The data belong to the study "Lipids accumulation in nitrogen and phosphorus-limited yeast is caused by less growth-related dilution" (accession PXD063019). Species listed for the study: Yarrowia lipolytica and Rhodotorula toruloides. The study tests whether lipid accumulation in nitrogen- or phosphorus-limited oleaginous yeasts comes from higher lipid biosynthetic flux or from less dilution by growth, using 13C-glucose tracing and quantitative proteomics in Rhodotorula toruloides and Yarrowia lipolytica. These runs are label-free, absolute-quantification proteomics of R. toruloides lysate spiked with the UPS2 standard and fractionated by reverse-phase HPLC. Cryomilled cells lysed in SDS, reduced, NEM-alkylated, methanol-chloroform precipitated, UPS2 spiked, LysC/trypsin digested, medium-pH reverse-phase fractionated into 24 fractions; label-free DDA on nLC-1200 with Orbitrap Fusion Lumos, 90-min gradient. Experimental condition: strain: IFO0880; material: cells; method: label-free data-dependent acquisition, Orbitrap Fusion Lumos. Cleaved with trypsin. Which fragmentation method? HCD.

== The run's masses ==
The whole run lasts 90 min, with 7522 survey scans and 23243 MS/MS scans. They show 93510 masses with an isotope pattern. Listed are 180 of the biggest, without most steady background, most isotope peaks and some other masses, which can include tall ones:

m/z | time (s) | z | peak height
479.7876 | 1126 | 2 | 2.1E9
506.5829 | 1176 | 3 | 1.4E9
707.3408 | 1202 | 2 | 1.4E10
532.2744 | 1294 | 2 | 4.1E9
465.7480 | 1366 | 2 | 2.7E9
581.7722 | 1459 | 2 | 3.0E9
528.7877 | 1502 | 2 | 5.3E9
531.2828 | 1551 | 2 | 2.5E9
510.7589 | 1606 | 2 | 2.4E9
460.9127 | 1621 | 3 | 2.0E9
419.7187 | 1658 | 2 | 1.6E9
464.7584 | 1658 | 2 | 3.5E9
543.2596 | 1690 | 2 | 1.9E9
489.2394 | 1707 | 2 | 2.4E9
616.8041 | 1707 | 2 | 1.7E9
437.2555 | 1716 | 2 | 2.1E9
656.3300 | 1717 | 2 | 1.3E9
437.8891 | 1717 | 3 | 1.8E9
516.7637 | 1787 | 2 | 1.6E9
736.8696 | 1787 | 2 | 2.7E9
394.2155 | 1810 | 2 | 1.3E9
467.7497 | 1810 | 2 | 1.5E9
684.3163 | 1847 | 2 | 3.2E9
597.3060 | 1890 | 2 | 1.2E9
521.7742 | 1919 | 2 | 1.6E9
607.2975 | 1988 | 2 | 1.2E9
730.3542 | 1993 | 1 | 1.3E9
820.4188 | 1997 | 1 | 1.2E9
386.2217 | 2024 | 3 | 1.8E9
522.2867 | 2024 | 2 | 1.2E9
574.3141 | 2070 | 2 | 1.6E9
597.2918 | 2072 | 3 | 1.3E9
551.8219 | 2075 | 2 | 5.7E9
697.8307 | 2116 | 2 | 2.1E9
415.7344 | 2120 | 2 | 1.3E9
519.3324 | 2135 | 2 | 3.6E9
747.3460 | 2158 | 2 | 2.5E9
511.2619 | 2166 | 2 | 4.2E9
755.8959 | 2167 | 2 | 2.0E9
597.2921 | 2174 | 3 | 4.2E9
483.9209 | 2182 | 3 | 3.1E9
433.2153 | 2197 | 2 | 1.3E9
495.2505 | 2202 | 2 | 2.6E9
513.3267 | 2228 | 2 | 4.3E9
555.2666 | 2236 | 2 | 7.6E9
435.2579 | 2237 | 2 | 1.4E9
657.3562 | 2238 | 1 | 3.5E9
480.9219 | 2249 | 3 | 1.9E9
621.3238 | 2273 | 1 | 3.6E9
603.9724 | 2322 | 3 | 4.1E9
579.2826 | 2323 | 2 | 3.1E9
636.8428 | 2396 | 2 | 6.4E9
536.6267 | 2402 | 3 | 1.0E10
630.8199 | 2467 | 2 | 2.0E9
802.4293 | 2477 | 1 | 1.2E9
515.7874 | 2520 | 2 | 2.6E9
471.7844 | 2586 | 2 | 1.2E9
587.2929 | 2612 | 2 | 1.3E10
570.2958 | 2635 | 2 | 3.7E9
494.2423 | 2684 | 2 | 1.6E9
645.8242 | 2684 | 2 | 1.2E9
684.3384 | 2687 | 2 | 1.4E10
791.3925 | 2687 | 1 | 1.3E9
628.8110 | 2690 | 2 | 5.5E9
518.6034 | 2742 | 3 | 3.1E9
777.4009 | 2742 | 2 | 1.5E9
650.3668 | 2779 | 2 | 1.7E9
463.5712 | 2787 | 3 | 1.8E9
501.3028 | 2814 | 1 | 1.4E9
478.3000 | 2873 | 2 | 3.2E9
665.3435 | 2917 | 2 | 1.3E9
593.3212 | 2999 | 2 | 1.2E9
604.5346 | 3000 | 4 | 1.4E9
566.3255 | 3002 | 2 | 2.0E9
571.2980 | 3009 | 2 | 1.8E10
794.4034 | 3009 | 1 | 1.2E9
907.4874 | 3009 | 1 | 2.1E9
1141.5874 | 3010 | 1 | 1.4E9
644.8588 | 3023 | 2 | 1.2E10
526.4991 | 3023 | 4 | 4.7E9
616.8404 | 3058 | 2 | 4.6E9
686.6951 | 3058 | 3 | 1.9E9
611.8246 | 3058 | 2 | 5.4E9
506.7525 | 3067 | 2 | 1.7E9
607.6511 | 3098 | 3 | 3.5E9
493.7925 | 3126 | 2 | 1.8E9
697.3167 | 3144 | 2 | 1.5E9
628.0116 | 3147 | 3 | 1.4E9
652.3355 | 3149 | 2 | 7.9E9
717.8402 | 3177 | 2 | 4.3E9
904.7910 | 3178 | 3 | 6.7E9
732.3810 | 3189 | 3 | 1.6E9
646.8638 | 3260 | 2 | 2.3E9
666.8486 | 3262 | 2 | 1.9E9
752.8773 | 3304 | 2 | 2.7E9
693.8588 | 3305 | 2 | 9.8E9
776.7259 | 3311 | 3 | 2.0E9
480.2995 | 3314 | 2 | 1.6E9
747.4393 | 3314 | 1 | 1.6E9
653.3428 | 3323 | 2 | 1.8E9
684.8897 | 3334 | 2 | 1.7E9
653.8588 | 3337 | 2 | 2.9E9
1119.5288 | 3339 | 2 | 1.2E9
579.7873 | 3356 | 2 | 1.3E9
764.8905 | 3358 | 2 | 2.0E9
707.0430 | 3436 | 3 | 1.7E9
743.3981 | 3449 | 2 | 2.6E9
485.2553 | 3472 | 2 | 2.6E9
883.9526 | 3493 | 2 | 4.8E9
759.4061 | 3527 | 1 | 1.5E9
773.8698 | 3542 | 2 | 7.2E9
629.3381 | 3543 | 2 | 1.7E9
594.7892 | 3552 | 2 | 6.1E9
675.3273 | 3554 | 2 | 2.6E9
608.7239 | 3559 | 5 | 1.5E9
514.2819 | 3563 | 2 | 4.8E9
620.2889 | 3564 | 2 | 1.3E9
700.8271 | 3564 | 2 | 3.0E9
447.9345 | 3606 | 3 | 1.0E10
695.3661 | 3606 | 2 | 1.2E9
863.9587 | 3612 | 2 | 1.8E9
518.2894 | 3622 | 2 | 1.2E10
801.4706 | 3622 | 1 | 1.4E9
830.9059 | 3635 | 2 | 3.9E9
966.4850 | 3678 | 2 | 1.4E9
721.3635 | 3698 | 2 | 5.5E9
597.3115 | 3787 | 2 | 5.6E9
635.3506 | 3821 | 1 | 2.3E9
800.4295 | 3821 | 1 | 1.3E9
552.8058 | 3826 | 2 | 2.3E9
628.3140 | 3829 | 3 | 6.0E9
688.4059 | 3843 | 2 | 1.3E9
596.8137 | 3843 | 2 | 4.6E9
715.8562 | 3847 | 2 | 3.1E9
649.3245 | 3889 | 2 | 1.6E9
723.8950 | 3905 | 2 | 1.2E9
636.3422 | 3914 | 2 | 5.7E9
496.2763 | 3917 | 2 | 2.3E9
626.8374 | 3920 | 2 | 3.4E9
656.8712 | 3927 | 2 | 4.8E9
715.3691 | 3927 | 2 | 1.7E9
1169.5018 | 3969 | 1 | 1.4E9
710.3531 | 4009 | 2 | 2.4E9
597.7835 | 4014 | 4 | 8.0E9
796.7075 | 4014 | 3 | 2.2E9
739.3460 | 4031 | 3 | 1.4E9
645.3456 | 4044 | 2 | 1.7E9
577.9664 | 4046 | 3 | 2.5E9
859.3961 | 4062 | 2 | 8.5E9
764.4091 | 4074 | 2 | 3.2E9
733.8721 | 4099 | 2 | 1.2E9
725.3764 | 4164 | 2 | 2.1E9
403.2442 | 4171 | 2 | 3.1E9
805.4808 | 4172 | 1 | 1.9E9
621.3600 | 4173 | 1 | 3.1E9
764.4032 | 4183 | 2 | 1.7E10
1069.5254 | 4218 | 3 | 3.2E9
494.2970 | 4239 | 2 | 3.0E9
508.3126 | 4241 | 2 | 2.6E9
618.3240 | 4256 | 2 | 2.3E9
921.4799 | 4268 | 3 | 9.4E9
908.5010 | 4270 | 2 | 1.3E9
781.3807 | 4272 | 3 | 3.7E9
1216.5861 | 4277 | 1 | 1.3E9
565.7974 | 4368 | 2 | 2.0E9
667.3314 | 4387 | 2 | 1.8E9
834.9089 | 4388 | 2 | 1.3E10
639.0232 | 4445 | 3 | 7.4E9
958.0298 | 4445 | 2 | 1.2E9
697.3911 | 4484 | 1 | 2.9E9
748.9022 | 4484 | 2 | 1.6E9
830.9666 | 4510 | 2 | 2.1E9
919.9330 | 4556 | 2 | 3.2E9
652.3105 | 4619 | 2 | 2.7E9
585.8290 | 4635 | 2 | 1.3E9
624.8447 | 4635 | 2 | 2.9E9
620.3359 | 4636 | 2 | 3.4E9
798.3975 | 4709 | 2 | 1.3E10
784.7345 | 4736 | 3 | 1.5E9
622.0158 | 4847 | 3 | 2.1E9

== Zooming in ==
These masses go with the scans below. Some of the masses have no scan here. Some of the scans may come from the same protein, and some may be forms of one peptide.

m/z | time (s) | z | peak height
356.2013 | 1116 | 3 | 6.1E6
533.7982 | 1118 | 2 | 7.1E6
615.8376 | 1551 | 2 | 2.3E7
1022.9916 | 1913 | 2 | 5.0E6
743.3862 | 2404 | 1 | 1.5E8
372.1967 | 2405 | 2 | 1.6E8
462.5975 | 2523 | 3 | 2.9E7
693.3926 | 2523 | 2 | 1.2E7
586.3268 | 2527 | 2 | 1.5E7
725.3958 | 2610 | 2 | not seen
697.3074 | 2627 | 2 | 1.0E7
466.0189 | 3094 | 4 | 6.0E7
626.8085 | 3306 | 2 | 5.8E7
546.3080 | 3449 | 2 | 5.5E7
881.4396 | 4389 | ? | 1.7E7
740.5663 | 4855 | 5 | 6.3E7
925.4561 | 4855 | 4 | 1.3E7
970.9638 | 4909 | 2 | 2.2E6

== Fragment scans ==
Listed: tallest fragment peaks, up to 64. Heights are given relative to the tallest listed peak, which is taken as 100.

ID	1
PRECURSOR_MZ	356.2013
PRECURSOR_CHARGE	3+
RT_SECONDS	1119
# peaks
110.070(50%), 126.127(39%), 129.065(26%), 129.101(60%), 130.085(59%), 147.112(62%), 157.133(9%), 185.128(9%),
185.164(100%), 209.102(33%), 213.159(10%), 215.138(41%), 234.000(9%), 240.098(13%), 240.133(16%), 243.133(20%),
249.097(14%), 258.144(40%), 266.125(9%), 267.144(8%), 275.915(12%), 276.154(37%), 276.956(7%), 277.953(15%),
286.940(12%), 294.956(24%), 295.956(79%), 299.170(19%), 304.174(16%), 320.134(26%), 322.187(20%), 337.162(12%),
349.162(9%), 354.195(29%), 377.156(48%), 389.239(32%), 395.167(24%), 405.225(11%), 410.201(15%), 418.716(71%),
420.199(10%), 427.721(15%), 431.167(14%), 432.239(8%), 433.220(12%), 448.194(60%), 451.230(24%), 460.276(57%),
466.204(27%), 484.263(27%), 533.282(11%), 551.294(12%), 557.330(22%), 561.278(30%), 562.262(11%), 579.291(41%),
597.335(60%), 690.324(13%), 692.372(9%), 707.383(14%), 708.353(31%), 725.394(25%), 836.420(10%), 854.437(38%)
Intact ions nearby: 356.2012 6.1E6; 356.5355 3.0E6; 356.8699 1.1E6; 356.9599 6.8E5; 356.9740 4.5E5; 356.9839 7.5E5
Putative peptide: VIEQHAIEK (confidence 99%)
Peaks accounted for:
imm H: 110.070
y1-H2O: 129.101
y1-NH3: 130.085
y1: 147.112
internal AI-CO: 157.133
internal AI: 185.128
a2: 185.164
internal HA: 209.102
b2: 213.159
internal IE-CO: 215.138
internal IE: 243.133
y2-H2O: 258.144
internal QH: 266.125
y2: 276.154
y5^2: 299.170
internal HAI: 322.187
internal QHA: 337.162
y6-H2O^2: 354.195
internal EQH-H2O: 377.156
y3: 389.239
internal EQH: 395.167
y7-H2O^2: 418.716
y7^2: 427.721
internal HAIE: 451.230
y4: 460.276
internal EQHA: 466.204
y8^2: 484.263
y5: 597.335
y6-H2O: 707.383
y6: 725.394
y7-H2O: 836.420
y7: 854.437

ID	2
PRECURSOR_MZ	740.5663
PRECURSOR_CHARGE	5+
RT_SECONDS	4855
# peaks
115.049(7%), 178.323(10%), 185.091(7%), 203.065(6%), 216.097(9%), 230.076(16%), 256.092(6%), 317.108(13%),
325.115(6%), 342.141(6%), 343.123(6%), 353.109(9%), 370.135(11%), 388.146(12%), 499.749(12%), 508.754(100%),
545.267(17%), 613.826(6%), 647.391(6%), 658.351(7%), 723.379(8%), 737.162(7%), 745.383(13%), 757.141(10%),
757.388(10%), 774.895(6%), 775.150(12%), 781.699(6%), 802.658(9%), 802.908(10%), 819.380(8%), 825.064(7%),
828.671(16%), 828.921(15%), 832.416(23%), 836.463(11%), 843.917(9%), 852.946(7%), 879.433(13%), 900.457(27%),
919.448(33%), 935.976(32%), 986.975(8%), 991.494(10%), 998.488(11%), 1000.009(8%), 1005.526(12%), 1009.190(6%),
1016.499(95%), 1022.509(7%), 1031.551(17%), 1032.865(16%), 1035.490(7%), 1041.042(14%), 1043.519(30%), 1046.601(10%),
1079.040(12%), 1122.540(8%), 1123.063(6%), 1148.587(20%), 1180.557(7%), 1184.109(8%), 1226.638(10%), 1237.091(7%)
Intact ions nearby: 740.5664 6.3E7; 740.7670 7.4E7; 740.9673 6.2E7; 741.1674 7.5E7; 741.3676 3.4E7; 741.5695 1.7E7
Putative peptide: GGDSASQAGGPSHADTLQPFLHLDLPLPSSSLSHSSK (confidence 90%)
Peaks accounted for:
b2: 115.049
internal PS: 185.091
internal DS: 203.065
internal SQ: 216.097
b3: 230.076
b4: 317.108
b5-H2O: 370.135
b5: 388.146
y10-H2O^2: 499.749
y10^2: 508.754
y5: 545.267
y12^2: 613.826
y6: 658.351
internal PFLHLD: 723.379
p-NH3^5: 737.162
y7: 745.383
b25^3: 825.064
y8: 832.416
y16^2: 852.946
y9: 919.448
y10-H2O: 998.488
y29^3: 1009.190
y10: 1016.499
y19^2: 1031.551
y30^3: 1032.865
b24^2: 1180.557
y12: 1226.638
b25^2: 1237.091

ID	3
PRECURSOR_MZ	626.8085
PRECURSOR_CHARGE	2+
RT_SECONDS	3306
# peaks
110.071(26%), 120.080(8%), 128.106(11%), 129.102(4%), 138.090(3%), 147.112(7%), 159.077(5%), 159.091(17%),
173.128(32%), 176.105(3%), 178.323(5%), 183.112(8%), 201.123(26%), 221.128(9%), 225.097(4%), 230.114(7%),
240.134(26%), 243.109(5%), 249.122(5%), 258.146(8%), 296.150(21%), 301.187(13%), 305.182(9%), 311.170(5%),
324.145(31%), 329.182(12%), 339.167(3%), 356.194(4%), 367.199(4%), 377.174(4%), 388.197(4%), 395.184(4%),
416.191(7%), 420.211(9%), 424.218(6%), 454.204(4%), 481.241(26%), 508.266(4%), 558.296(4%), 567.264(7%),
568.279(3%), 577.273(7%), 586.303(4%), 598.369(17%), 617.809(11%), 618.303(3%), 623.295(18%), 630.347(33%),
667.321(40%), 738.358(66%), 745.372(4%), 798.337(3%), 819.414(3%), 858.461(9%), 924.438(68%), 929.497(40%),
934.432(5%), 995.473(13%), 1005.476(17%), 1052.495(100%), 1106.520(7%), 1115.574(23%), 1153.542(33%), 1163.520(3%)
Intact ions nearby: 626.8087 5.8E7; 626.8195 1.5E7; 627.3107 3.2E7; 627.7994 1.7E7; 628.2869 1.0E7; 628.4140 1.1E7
Putative peptide: VTGAWAWGGGYK (confidence 99%)
Peaks accounted for:
y1-H2O: 129.102
y1: 147.112
internal TG: 159.077
imm W: 159.091
a2: 173.128
b2-H2O: 183.112
b2: 201.123
internal TGA: 230.114
b3-H2O: 240.134
b3: 258.146
a4: 301.187
b4-H2O: 311.170
b4: 329.182
y3: 367.199
internal TGAW: 416.191
y4: 424.218
y8-NH3^2: 454.204
y5: 481.241
y11^2: 577.273
b6: 586.303
p-H2O^2: 617.809
p-NH3^2: 618.303
y6: 667.321
y7: 738.358
y8: 924.438
y9: 995.473
y10: 1052.495
b11: 1106.520
y11: 1153.542
Likely co-fragmented peptide: HWALDPIDGTK, 2+, precursor 626.82. Ions: y3 305.182, b2 324.145, b3 395.184, y4 420.211, b4 508.266, b5 623.295, y6 630.347, y7 745.372, y8 858.461, y9 929.497, b9 1005.476, y10 1115.574

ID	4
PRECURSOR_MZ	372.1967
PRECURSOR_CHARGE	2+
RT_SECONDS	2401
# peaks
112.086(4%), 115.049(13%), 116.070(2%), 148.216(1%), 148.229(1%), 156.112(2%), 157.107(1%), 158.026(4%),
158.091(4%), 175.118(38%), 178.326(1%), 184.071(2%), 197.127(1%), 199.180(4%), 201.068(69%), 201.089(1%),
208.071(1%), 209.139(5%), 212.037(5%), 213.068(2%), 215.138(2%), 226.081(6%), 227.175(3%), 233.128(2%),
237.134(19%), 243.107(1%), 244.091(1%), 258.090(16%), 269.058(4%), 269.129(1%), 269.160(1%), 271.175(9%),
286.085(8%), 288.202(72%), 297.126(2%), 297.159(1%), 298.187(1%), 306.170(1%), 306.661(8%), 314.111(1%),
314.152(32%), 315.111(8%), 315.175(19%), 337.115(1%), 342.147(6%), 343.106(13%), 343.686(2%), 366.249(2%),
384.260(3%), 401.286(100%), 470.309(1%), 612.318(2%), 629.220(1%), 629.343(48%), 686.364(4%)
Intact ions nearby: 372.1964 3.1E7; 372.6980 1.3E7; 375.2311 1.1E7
Putative peptide: GGMD(-18.01)LLR (confidence 90%)
Peaks accounted for:
imm R-NH3: 112.086
b2: 115.049
y1-H2O: 157.107
y1-NH3: 158.091
y1: 175.118
internal LL-CO: 199.180
internal LL: 227.175
y2-NH3: 271.175
internal GMD(-18.01): 286.085
y2: 288.202
y5-H2O^2: 306.170
y5-NH3^2: 306.661
a4: 315.111
y5^2: 315.175
internal MD(-18.01)L: 342.147
b4: 343.106
y6^2: 343.686
y3-NH3: 384.260
y3: 401.286
y5-NH3: 612.318
y5: 629.343
y6: 686.364

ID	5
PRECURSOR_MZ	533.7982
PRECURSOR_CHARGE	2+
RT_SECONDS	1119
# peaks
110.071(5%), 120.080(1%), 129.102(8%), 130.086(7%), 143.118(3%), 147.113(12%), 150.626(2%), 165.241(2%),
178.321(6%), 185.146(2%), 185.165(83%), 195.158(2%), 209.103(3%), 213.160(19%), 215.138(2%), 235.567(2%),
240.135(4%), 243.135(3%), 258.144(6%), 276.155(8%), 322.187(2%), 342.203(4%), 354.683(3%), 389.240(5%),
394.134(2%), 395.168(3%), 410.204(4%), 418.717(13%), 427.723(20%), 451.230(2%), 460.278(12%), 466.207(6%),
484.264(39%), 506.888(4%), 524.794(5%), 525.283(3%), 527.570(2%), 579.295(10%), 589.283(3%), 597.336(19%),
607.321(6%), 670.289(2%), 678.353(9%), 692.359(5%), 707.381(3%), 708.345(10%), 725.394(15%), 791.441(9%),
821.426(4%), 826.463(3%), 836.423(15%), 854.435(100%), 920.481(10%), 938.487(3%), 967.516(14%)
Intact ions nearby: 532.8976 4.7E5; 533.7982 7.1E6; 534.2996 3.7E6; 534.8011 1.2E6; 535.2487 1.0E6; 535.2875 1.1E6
The same neutral mass as scan 1, in a different charge state and at about the same time. The peaks in common include that scan's y2, y3, y4, y5, y6, y7, y7^2 and y8^2.
Putative peptide: VIEQHAIEK (confidence 99%)
Peaks accounted for:
imm H: 110.071
y1-H2O: 129.102
y1-NH3: 130.086
y1: 147.113
a2: 185.165
internal HA: 209.103
b2: 213.160
internal IE-CO: 215.138
internal IE: 243.135
y2-H2O: 258.144
y2: 276.155
internal HAI: 322.187
b3: 342.203
y6-NH3^2: 354.683
y3: 389.240
internal EQH: 395.168
y7-H2O^2: 418.717
y7^2: 427.723
internal HAIE: 451.230
y4: 460.278
internal EQHA: 466.207
y8^2: 484.264
p-H2O^2: 524.794
p-NH3^2: 525.283
y5: 597.336
b5: 607.321
b6: 678.353
y6-H2O: 707.381
y6: 725.394
b7: 791.441
y7-H2O: 836.423
y7: 854.435
b8: 920.481
y8: 967.516

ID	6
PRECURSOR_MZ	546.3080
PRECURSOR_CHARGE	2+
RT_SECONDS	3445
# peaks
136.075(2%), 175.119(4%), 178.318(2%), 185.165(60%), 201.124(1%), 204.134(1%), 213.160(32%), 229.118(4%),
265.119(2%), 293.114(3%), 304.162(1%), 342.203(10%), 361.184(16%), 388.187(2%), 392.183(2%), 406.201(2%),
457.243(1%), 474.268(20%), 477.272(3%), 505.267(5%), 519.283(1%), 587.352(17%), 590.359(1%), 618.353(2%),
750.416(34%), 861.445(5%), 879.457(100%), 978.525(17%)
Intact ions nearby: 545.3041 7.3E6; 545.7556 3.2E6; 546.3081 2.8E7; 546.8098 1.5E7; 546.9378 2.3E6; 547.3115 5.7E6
Putative peptide: IVEYILGER (confidence 99%)
Peaks accounted for:
imm Y: 136.075
y1: 175.119
a2: 185.165
internal VE-CO: 201.124
b2: 213.160
internal VE: 229.118
internal EY-CO: 265.119
internal EY: 293.114
y2: 304.162
b3: 342.203
y3: 361.184
internal EYI-H2O: 388.187
internal VEY: 392.183
internal EYI: 406.201
y4-NH3: 457.243
y4: 474.268
a4: 477.272
b4: 505.267
internal EYIL: 519.283
y5: 587.352
a5: 590.359
b5: 618.353
y6: 750.416
y7-H2O: 861.445
y7: 879.457
y8: 978.525

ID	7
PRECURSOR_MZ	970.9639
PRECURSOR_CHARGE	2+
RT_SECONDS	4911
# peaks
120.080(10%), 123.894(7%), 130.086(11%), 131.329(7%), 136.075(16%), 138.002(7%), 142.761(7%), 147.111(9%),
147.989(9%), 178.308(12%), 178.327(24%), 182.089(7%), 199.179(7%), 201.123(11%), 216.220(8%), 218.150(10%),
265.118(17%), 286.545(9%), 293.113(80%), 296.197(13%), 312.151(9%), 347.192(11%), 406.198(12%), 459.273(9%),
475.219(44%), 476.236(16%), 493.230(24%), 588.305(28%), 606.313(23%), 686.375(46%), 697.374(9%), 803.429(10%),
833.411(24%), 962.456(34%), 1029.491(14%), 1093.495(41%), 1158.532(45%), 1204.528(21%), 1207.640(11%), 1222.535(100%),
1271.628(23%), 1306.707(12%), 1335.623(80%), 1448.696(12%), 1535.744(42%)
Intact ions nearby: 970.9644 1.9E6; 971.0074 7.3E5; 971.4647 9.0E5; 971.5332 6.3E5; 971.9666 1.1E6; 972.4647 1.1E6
Putative peptide: YEISLIEMEM(+15.99)PLEEAK (confidence 99%)
Peaks accounted for:
y1-NH3: 130.086
imm Y: 136.075
y1: 147.111
y2-NH3: 201.123
y2: 218.150
a2: 265.118
b2: 293.113
y3: 347.192
b3: 406.198
b4-H2O: 475.219
y4: 476.236
b4: 493.230
b5-H2O: 588.305
b5: 606.313
y6: 686.375
y7: 833.411
y8: 962.456
y9-CH4SO: 1029.491
y9: 1093.495
y10-CH4SO: 1158.532
y10-H2O: 1204.528
y10: 1222.535
y11-CH4SO: 1271.628
y11: 1335.623
y12: 1448.696
y13: 1535.744

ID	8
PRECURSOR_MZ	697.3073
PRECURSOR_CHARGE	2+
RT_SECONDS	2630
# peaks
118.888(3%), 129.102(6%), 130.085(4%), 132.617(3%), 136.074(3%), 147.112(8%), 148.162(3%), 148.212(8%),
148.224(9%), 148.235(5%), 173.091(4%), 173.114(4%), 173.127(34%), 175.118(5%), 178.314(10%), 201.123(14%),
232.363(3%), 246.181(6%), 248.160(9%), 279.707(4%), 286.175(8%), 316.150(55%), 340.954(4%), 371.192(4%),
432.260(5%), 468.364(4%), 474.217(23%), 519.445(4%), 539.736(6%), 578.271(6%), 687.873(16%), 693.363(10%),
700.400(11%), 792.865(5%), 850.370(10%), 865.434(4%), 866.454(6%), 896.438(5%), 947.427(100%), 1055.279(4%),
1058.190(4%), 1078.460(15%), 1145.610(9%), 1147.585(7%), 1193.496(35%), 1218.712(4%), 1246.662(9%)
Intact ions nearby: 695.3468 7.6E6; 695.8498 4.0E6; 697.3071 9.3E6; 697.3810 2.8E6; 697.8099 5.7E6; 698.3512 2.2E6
Putative peptide: SIDMPSEEAMQR (confidence 90%)
Peaks accounted for:
a2: 173.127
y1: 175.118
b2: 201.123
b3: 316.150
y8^2: 474.217
y9^2: 539.736
y7: 850.370
y8: 947.427
y9: 1078.460
y10: 1193.496

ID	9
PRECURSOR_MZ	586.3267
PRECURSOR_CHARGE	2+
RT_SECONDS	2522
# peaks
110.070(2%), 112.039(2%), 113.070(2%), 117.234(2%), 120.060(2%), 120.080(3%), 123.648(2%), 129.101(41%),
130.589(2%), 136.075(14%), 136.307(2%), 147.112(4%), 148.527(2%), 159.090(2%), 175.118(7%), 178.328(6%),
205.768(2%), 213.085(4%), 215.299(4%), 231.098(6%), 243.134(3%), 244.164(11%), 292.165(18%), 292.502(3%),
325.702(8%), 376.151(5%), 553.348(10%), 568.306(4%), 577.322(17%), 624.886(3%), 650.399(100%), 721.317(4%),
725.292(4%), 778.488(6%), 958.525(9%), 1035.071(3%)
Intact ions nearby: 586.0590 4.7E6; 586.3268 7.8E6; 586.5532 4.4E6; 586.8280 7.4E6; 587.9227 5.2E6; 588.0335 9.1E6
Putative peptide: ETYKPPPLAR (confidence 99%)
Peaks accounted for:
imm Y: 136.075
y1: 175.118
b2-H2O: 213.085
b2: 231.098
internal YK: 292.165
y6^2: 325.702
b3-H2O: 376.151
y5: 553.348
p-H2O^2: 577.322
y6: 650.399
y7: 778.488

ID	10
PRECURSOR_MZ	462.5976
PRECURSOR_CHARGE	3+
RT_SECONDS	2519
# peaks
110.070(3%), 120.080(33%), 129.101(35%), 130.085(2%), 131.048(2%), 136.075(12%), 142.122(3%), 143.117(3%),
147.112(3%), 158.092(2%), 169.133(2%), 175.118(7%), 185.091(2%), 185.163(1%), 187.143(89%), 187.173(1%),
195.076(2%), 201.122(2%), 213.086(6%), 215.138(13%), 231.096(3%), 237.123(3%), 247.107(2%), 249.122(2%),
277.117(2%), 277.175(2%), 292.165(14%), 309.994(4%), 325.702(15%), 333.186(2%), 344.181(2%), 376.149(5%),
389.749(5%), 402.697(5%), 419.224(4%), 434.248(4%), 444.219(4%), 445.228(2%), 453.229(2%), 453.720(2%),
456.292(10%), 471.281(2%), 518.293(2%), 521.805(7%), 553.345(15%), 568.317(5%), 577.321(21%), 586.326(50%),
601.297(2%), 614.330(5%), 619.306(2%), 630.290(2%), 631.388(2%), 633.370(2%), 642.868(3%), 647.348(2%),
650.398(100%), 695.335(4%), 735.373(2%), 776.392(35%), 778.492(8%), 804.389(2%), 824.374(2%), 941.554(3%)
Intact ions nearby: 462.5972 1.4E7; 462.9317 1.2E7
Against scan 9, the neutral mass is about 214.13 Da heavier. Recurring here: scan 9's y1, y5, y6, y6^2 and y7. Moved by the same mass: that scan's b2 to 445.228 (b4 here).
Putative peptide: TIETYKPPPLAR (confidence 99%)
Peaks accounted for:
imm Y: 136.075
y1-NH3: 158.092
y1: 175.118
a2: 187.143
internal ET-H2O: 213.086
b2: 215.138
internal ET: 231.096
y5^2: 277.175
internal YK: 292.165
y6^2: 325.702
b3: 344.181
y7^2: 389.749
b4: 445.228
y4: 456.292
y8^2: 471.281
y9^2: 521.805
y5: 553.345
y10-H2O^2: 577.321
y10^2: 586.326
y6-NH3: 633.370
y11^2: 642.868
y6: 650.398
y7: 778.492
y8: 941.554

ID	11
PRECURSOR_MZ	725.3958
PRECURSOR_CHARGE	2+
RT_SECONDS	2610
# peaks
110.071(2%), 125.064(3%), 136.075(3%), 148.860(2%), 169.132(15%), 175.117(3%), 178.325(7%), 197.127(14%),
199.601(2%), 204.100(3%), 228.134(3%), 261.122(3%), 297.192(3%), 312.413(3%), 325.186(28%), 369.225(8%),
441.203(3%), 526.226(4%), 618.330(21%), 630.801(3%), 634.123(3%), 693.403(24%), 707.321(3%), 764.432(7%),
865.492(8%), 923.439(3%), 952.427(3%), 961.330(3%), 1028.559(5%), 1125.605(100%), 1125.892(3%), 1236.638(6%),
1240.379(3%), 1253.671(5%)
Putative peptide: PVQPYTAPVQPPR (confidence 99%)
Peaks accounted for:
imm Y: 136.075
a2: 169.132
y1: 175.117
b2: 197.127
internal VQ: 228.134
internal PY: 261.122
a3: 297.192
b3: 325.186
y3: 369.225
y11-H2O^2: 618.330
y6: 693.403
y7: 764.432
y8: 865.492
y9: 1028.559
y10: 1125.605
y11-NH3: 1236.638
y11: 1253.671

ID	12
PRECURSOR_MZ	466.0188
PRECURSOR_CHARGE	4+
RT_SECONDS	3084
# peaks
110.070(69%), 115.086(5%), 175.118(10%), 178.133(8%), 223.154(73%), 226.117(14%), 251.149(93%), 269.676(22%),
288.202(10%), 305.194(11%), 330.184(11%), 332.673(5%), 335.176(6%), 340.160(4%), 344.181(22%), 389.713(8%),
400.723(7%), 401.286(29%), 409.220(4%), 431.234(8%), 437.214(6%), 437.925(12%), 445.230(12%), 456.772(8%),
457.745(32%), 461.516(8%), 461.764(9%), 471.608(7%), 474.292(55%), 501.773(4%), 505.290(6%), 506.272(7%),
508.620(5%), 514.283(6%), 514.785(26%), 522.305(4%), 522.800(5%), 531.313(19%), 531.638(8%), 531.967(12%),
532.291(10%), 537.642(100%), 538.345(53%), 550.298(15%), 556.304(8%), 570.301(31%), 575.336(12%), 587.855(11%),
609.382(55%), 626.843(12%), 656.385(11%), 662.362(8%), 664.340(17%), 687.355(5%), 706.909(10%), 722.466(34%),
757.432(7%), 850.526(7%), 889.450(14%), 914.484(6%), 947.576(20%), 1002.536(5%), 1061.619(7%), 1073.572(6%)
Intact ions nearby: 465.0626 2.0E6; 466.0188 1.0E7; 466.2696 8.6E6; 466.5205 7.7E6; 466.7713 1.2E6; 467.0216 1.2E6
Putative peptide: HLPTTHLNPQIAHLIR (confidence 99%)
Peaks accounted for:
imm H: 110.070
y1: 175.118
a2: 223.154
internal PQ: 226.117
b2: 251.149
y4^2: 269.676
y2: 288.202
y5^2: 305.194
b6-H2O^2: 335.176
internal TTH: 340.160
b6^2: 344.181
b7^2: 400.723
y3: 401.286
internal PTTH: 437.214
y11^3: 437.925
b8^2: 457.745
p-H2O^4: 461.516
p-NH3^4: 461.764
y12^3: 471.608
y8^2: 474.292
y13^3: 505.290
b9^2: 506.272
a5: 522.305
y9-NH3^2: 522.800
y9^2: 531.313
b5-H2O: 532.291
y14^3: 537.642
y4: 538.345
b5: 550.298
b10^2: 570.301
y15^3: 575.336
y10^2: 587.855
y5: 609.382
b11^2: 626.843
y11^2: 656.385
b12^2: 662.362
internal PTTHLN: 664.340
b6: 687.355
y12^2: 706.909
y6: 722.466
y13^2: 757.432
y7: 850.526
b8: 914.484
y8: 947.576
y9: 1061.619

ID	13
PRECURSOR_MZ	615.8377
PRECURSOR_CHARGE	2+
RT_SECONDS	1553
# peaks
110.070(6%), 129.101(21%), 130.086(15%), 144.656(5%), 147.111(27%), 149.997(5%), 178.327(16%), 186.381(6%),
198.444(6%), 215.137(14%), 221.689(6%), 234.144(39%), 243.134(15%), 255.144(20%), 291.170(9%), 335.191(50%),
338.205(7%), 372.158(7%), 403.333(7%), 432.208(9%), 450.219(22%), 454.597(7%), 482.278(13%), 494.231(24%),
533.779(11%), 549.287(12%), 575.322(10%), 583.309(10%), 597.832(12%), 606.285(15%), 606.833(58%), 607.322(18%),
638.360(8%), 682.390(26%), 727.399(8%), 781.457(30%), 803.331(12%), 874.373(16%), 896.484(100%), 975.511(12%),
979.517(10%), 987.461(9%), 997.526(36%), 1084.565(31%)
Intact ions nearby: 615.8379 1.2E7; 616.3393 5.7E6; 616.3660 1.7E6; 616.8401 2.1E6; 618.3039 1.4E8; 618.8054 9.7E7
Putative peptide: RVPETVVDTSK (confidence 99%)
Peaks accounted for:
y1-H2O: 129.101
y1-NH3: 130.086
y1: 147.111
y2: 234.144
y3: 335.191
y4-H2O: 432.208
y4: 450.219
b4: 482.278
b10-H2O^2: 533.779
y5: 549.287
b5: 583.309
p-H2O^2: 606.833
p-NH3^2: 607.322
b6: 682.390
b7: 781.457
b8: 896.484
y9: 975.511
b9-H2O: 979.517
b9: 997.526
b10: 1084.565

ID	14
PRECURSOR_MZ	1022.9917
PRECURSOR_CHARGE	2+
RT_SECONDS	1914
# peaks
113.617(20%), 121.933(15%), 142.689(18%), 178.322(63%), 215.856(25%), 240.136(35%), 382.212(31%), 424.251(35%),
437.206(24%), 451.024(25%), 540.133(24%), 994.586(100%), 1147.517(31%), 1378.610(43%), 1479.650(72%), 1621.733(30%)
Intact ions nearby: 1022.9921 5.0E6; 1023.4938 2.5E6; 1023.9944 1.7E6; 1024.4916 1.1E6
Putative peptide: LPAAAAATGSSGAGTAEGGAAEEK (confidence 60%)
Peaks accounted for:
b5: 424.251
y13: 1147.517
y16: 1378.610
y17: 1479.650
y19: 1621.733

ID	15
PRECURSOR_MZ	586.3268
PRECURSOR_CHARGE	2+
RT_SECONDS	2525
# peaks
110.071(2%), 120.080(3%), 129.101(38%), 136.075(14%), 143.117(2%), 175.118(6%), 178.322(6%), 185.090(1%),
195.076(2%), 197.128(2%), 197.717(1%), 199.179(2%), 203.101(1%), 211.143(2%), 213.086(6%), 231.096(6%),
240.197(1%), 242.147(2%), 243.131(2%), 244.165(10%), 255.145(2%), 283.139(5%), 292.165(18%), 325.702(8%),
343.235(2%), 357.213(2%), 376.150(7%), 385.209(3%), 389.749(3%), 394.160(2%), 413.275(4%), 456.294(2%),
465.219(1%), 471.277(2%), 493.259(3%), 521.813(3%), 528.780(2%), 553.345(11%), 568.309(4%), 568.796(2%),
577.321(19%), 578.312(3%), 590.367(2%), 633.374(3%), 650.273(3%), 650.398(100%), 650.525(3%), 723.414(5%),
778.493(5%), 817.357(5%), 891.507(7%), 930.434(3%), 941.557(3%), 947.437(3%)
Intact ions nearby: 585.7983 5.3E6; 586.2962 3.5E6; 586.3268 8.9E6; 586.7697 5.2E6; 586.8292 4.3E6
Same precursor as scan 9 and at about the same time. Shared peaks include scan 9's b2, y1, y5, y6, y6^2 and y7.
Putative peptide: ETYKPPPLAR (confidence 99%)
Peaks accounted for:
imm Y: 136.075
y1: 175.118
a2: 203.101
internal PL: 211.143
b2-H2O: 213.086
b2: 231.096
internal YK: 292.165
y6^2: 325.702
b3-H2O: 376.150
y7^2: 389.749
b3: 394.160
y4: 456.294
y8^2: 471.277
y9^2: 521.813
y5: 553.345
p-H2O^2: 577.321
y6-NH3: 633.374
y6: 650.398
y7: 778.493
y8: 941.557

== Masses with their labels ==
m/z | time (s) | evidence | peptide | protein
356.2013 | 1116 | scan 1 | VIEQHAIEK | Translation initiation factor eIF2B subunit delta (A0A2T0A500)
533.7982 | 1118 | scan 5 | VIEQHAIEK | Translation initiation factor eIF2B subunit delta (A0A2T0A500)
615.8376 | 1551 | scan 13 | RVPETVVDTSK | BY PROTMAP: gi|472583486|gb|EMS21119.1| DUF1764 family protein [Rhodosporidium toruloides NP11] gi|647396849|emb|CDR39465.1| RHTO0S04e05424g1_1 [Rhodosporidium toruloides] (A0A0K3C698)
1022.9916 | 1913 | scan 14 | LPAAAAATGSSGAGTAEGGAAEEK (uncertain) | BY PROTMAP: gi|472583486|gb|EMS21119.1| DUF1764 family protein [Rhodosporidium toruloides NP11] gi|647396849|emb|CDR39465.1| RHTO0S04e05424g1_1 [Rhodosporidium toruloides] (A0A0K3C698), if the peptide is right
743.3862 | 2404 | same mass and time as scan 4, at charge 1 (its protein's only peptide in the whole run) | GGMD(-18.01)LLR | Uncharacterized protein (A0A511KCX8) (rests on one peptide)
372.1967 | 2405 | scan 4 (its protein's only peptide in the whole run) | GGMD(-18.01)LLR | Uncharacterized protein (A0A511KCX8) (rests on one peptide)
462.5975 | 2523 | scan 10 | TIETYKPPPLAR | BY PROTMAP: gi|472583486|gb|EMS21119.1| DUF1764 family protein [Rhodosporidium toruloides NP11] gi|647396849|emb|CDR39465.1| RHTO0S04e05424g1_1 [Rhodosporidium toruloides] (A0A0K3C698)
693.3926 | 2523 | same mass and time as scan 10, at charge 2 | TIETYKPPPLAR | BY PROTMAP: gi|472583486|gb|EMS21119.1| DUF1764 family protein [Rhodosporidium toruloides NP11] gi|647396849|emb|CDR39465.1| RHTO0S04e05424g1_1 [Rhodosporidium toruloides] (A0A0K3C698)
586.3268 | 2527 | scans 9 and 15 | ETYKPPPLAR | BY PROTMAP: gi|472583486|gb|EMS21119.1| DUF1764 family protein [Rhodosporidium toruloides NP11] gi|647396849|emb|CDR39465.1| RHTO0S04e05424g1_1 [Rhodosporidium toruloides] (A0A0K3C698)
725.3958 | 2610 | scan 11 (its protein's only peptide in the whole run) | PVQPYTAPVQPPR | FGENESH: predicted gene_12.163 protein (A0A0K3CN73) (rests on one peptide)
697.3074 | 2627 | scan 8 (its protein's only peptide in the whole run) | SIDMPSEEAMQR | Rad51-associated protein Brh2 (A0A0K3CCB5) (rests on one peptide)
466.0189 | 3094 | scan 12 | HLPTTHLNPQIAHLIR | Translation initiation factor eIF2B subunit delta (A0A2T0A500)
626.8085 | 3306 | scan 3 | VTGAWAWGGGYK | Nrap protein-domain containing protein (A0A0K3C608)
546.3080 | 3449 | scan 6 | IVEYILGER | Nrap protein-domain containing protein (A0A0K3C608)
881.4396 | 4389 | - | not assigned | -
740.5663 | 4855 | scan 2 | GGDSASQAGGPSHADTLQPFLHLDLPLPSSSLSHSSK | Translation initiation factor eIF2B subunit delta (A0A2T0A500)
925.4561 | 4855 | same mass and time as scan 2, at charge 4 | GGDSASQAGGPSHADTLQPFLHLDLPLPSSSLSHSSK | Translation initiation factor eIF2B subunit delta (A0A2T0A500)
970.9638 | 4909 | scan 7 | YEISLIEMEM(+15.99)PLEEAK | Translation initiation factor eIF2B subunit delta (A0A2T0A500)

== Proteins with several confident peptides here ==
- Scans 1, 2, 5, 7 and 12: 4 peptides of Translation initiation factor eIF2B subunit delta (AAT19DRAFT_15840, A0A2T0A500). These scans cover residues 133-169, 223-238, 255-270 and 291-299 of its 445 residues.
- Scans 3 and 6: 2 peptides of Nrap protein-domain containing protein (FGENESH: predicted gene_2.164, A0A0K3C608). These scans cover residues 271-282 and 751-759 of its 1308 residues.
- Scans 9, 10, 13 and 15: 3 peptides of BY PROTMAP: gi|472583486|gb|EMS21119.1| DUF1764 family protein [Rhodosporidium toruloides NP11] gi|647396849|emb|CDR39465.1| RHTO0S04e05424g1_1 [Rhodosporidium toruloides] (FGENESH: predicted gene_1.229, A0A0K3C698). These scans cover residues 98-120 of its 182 residues. Scan 14 may belong here too.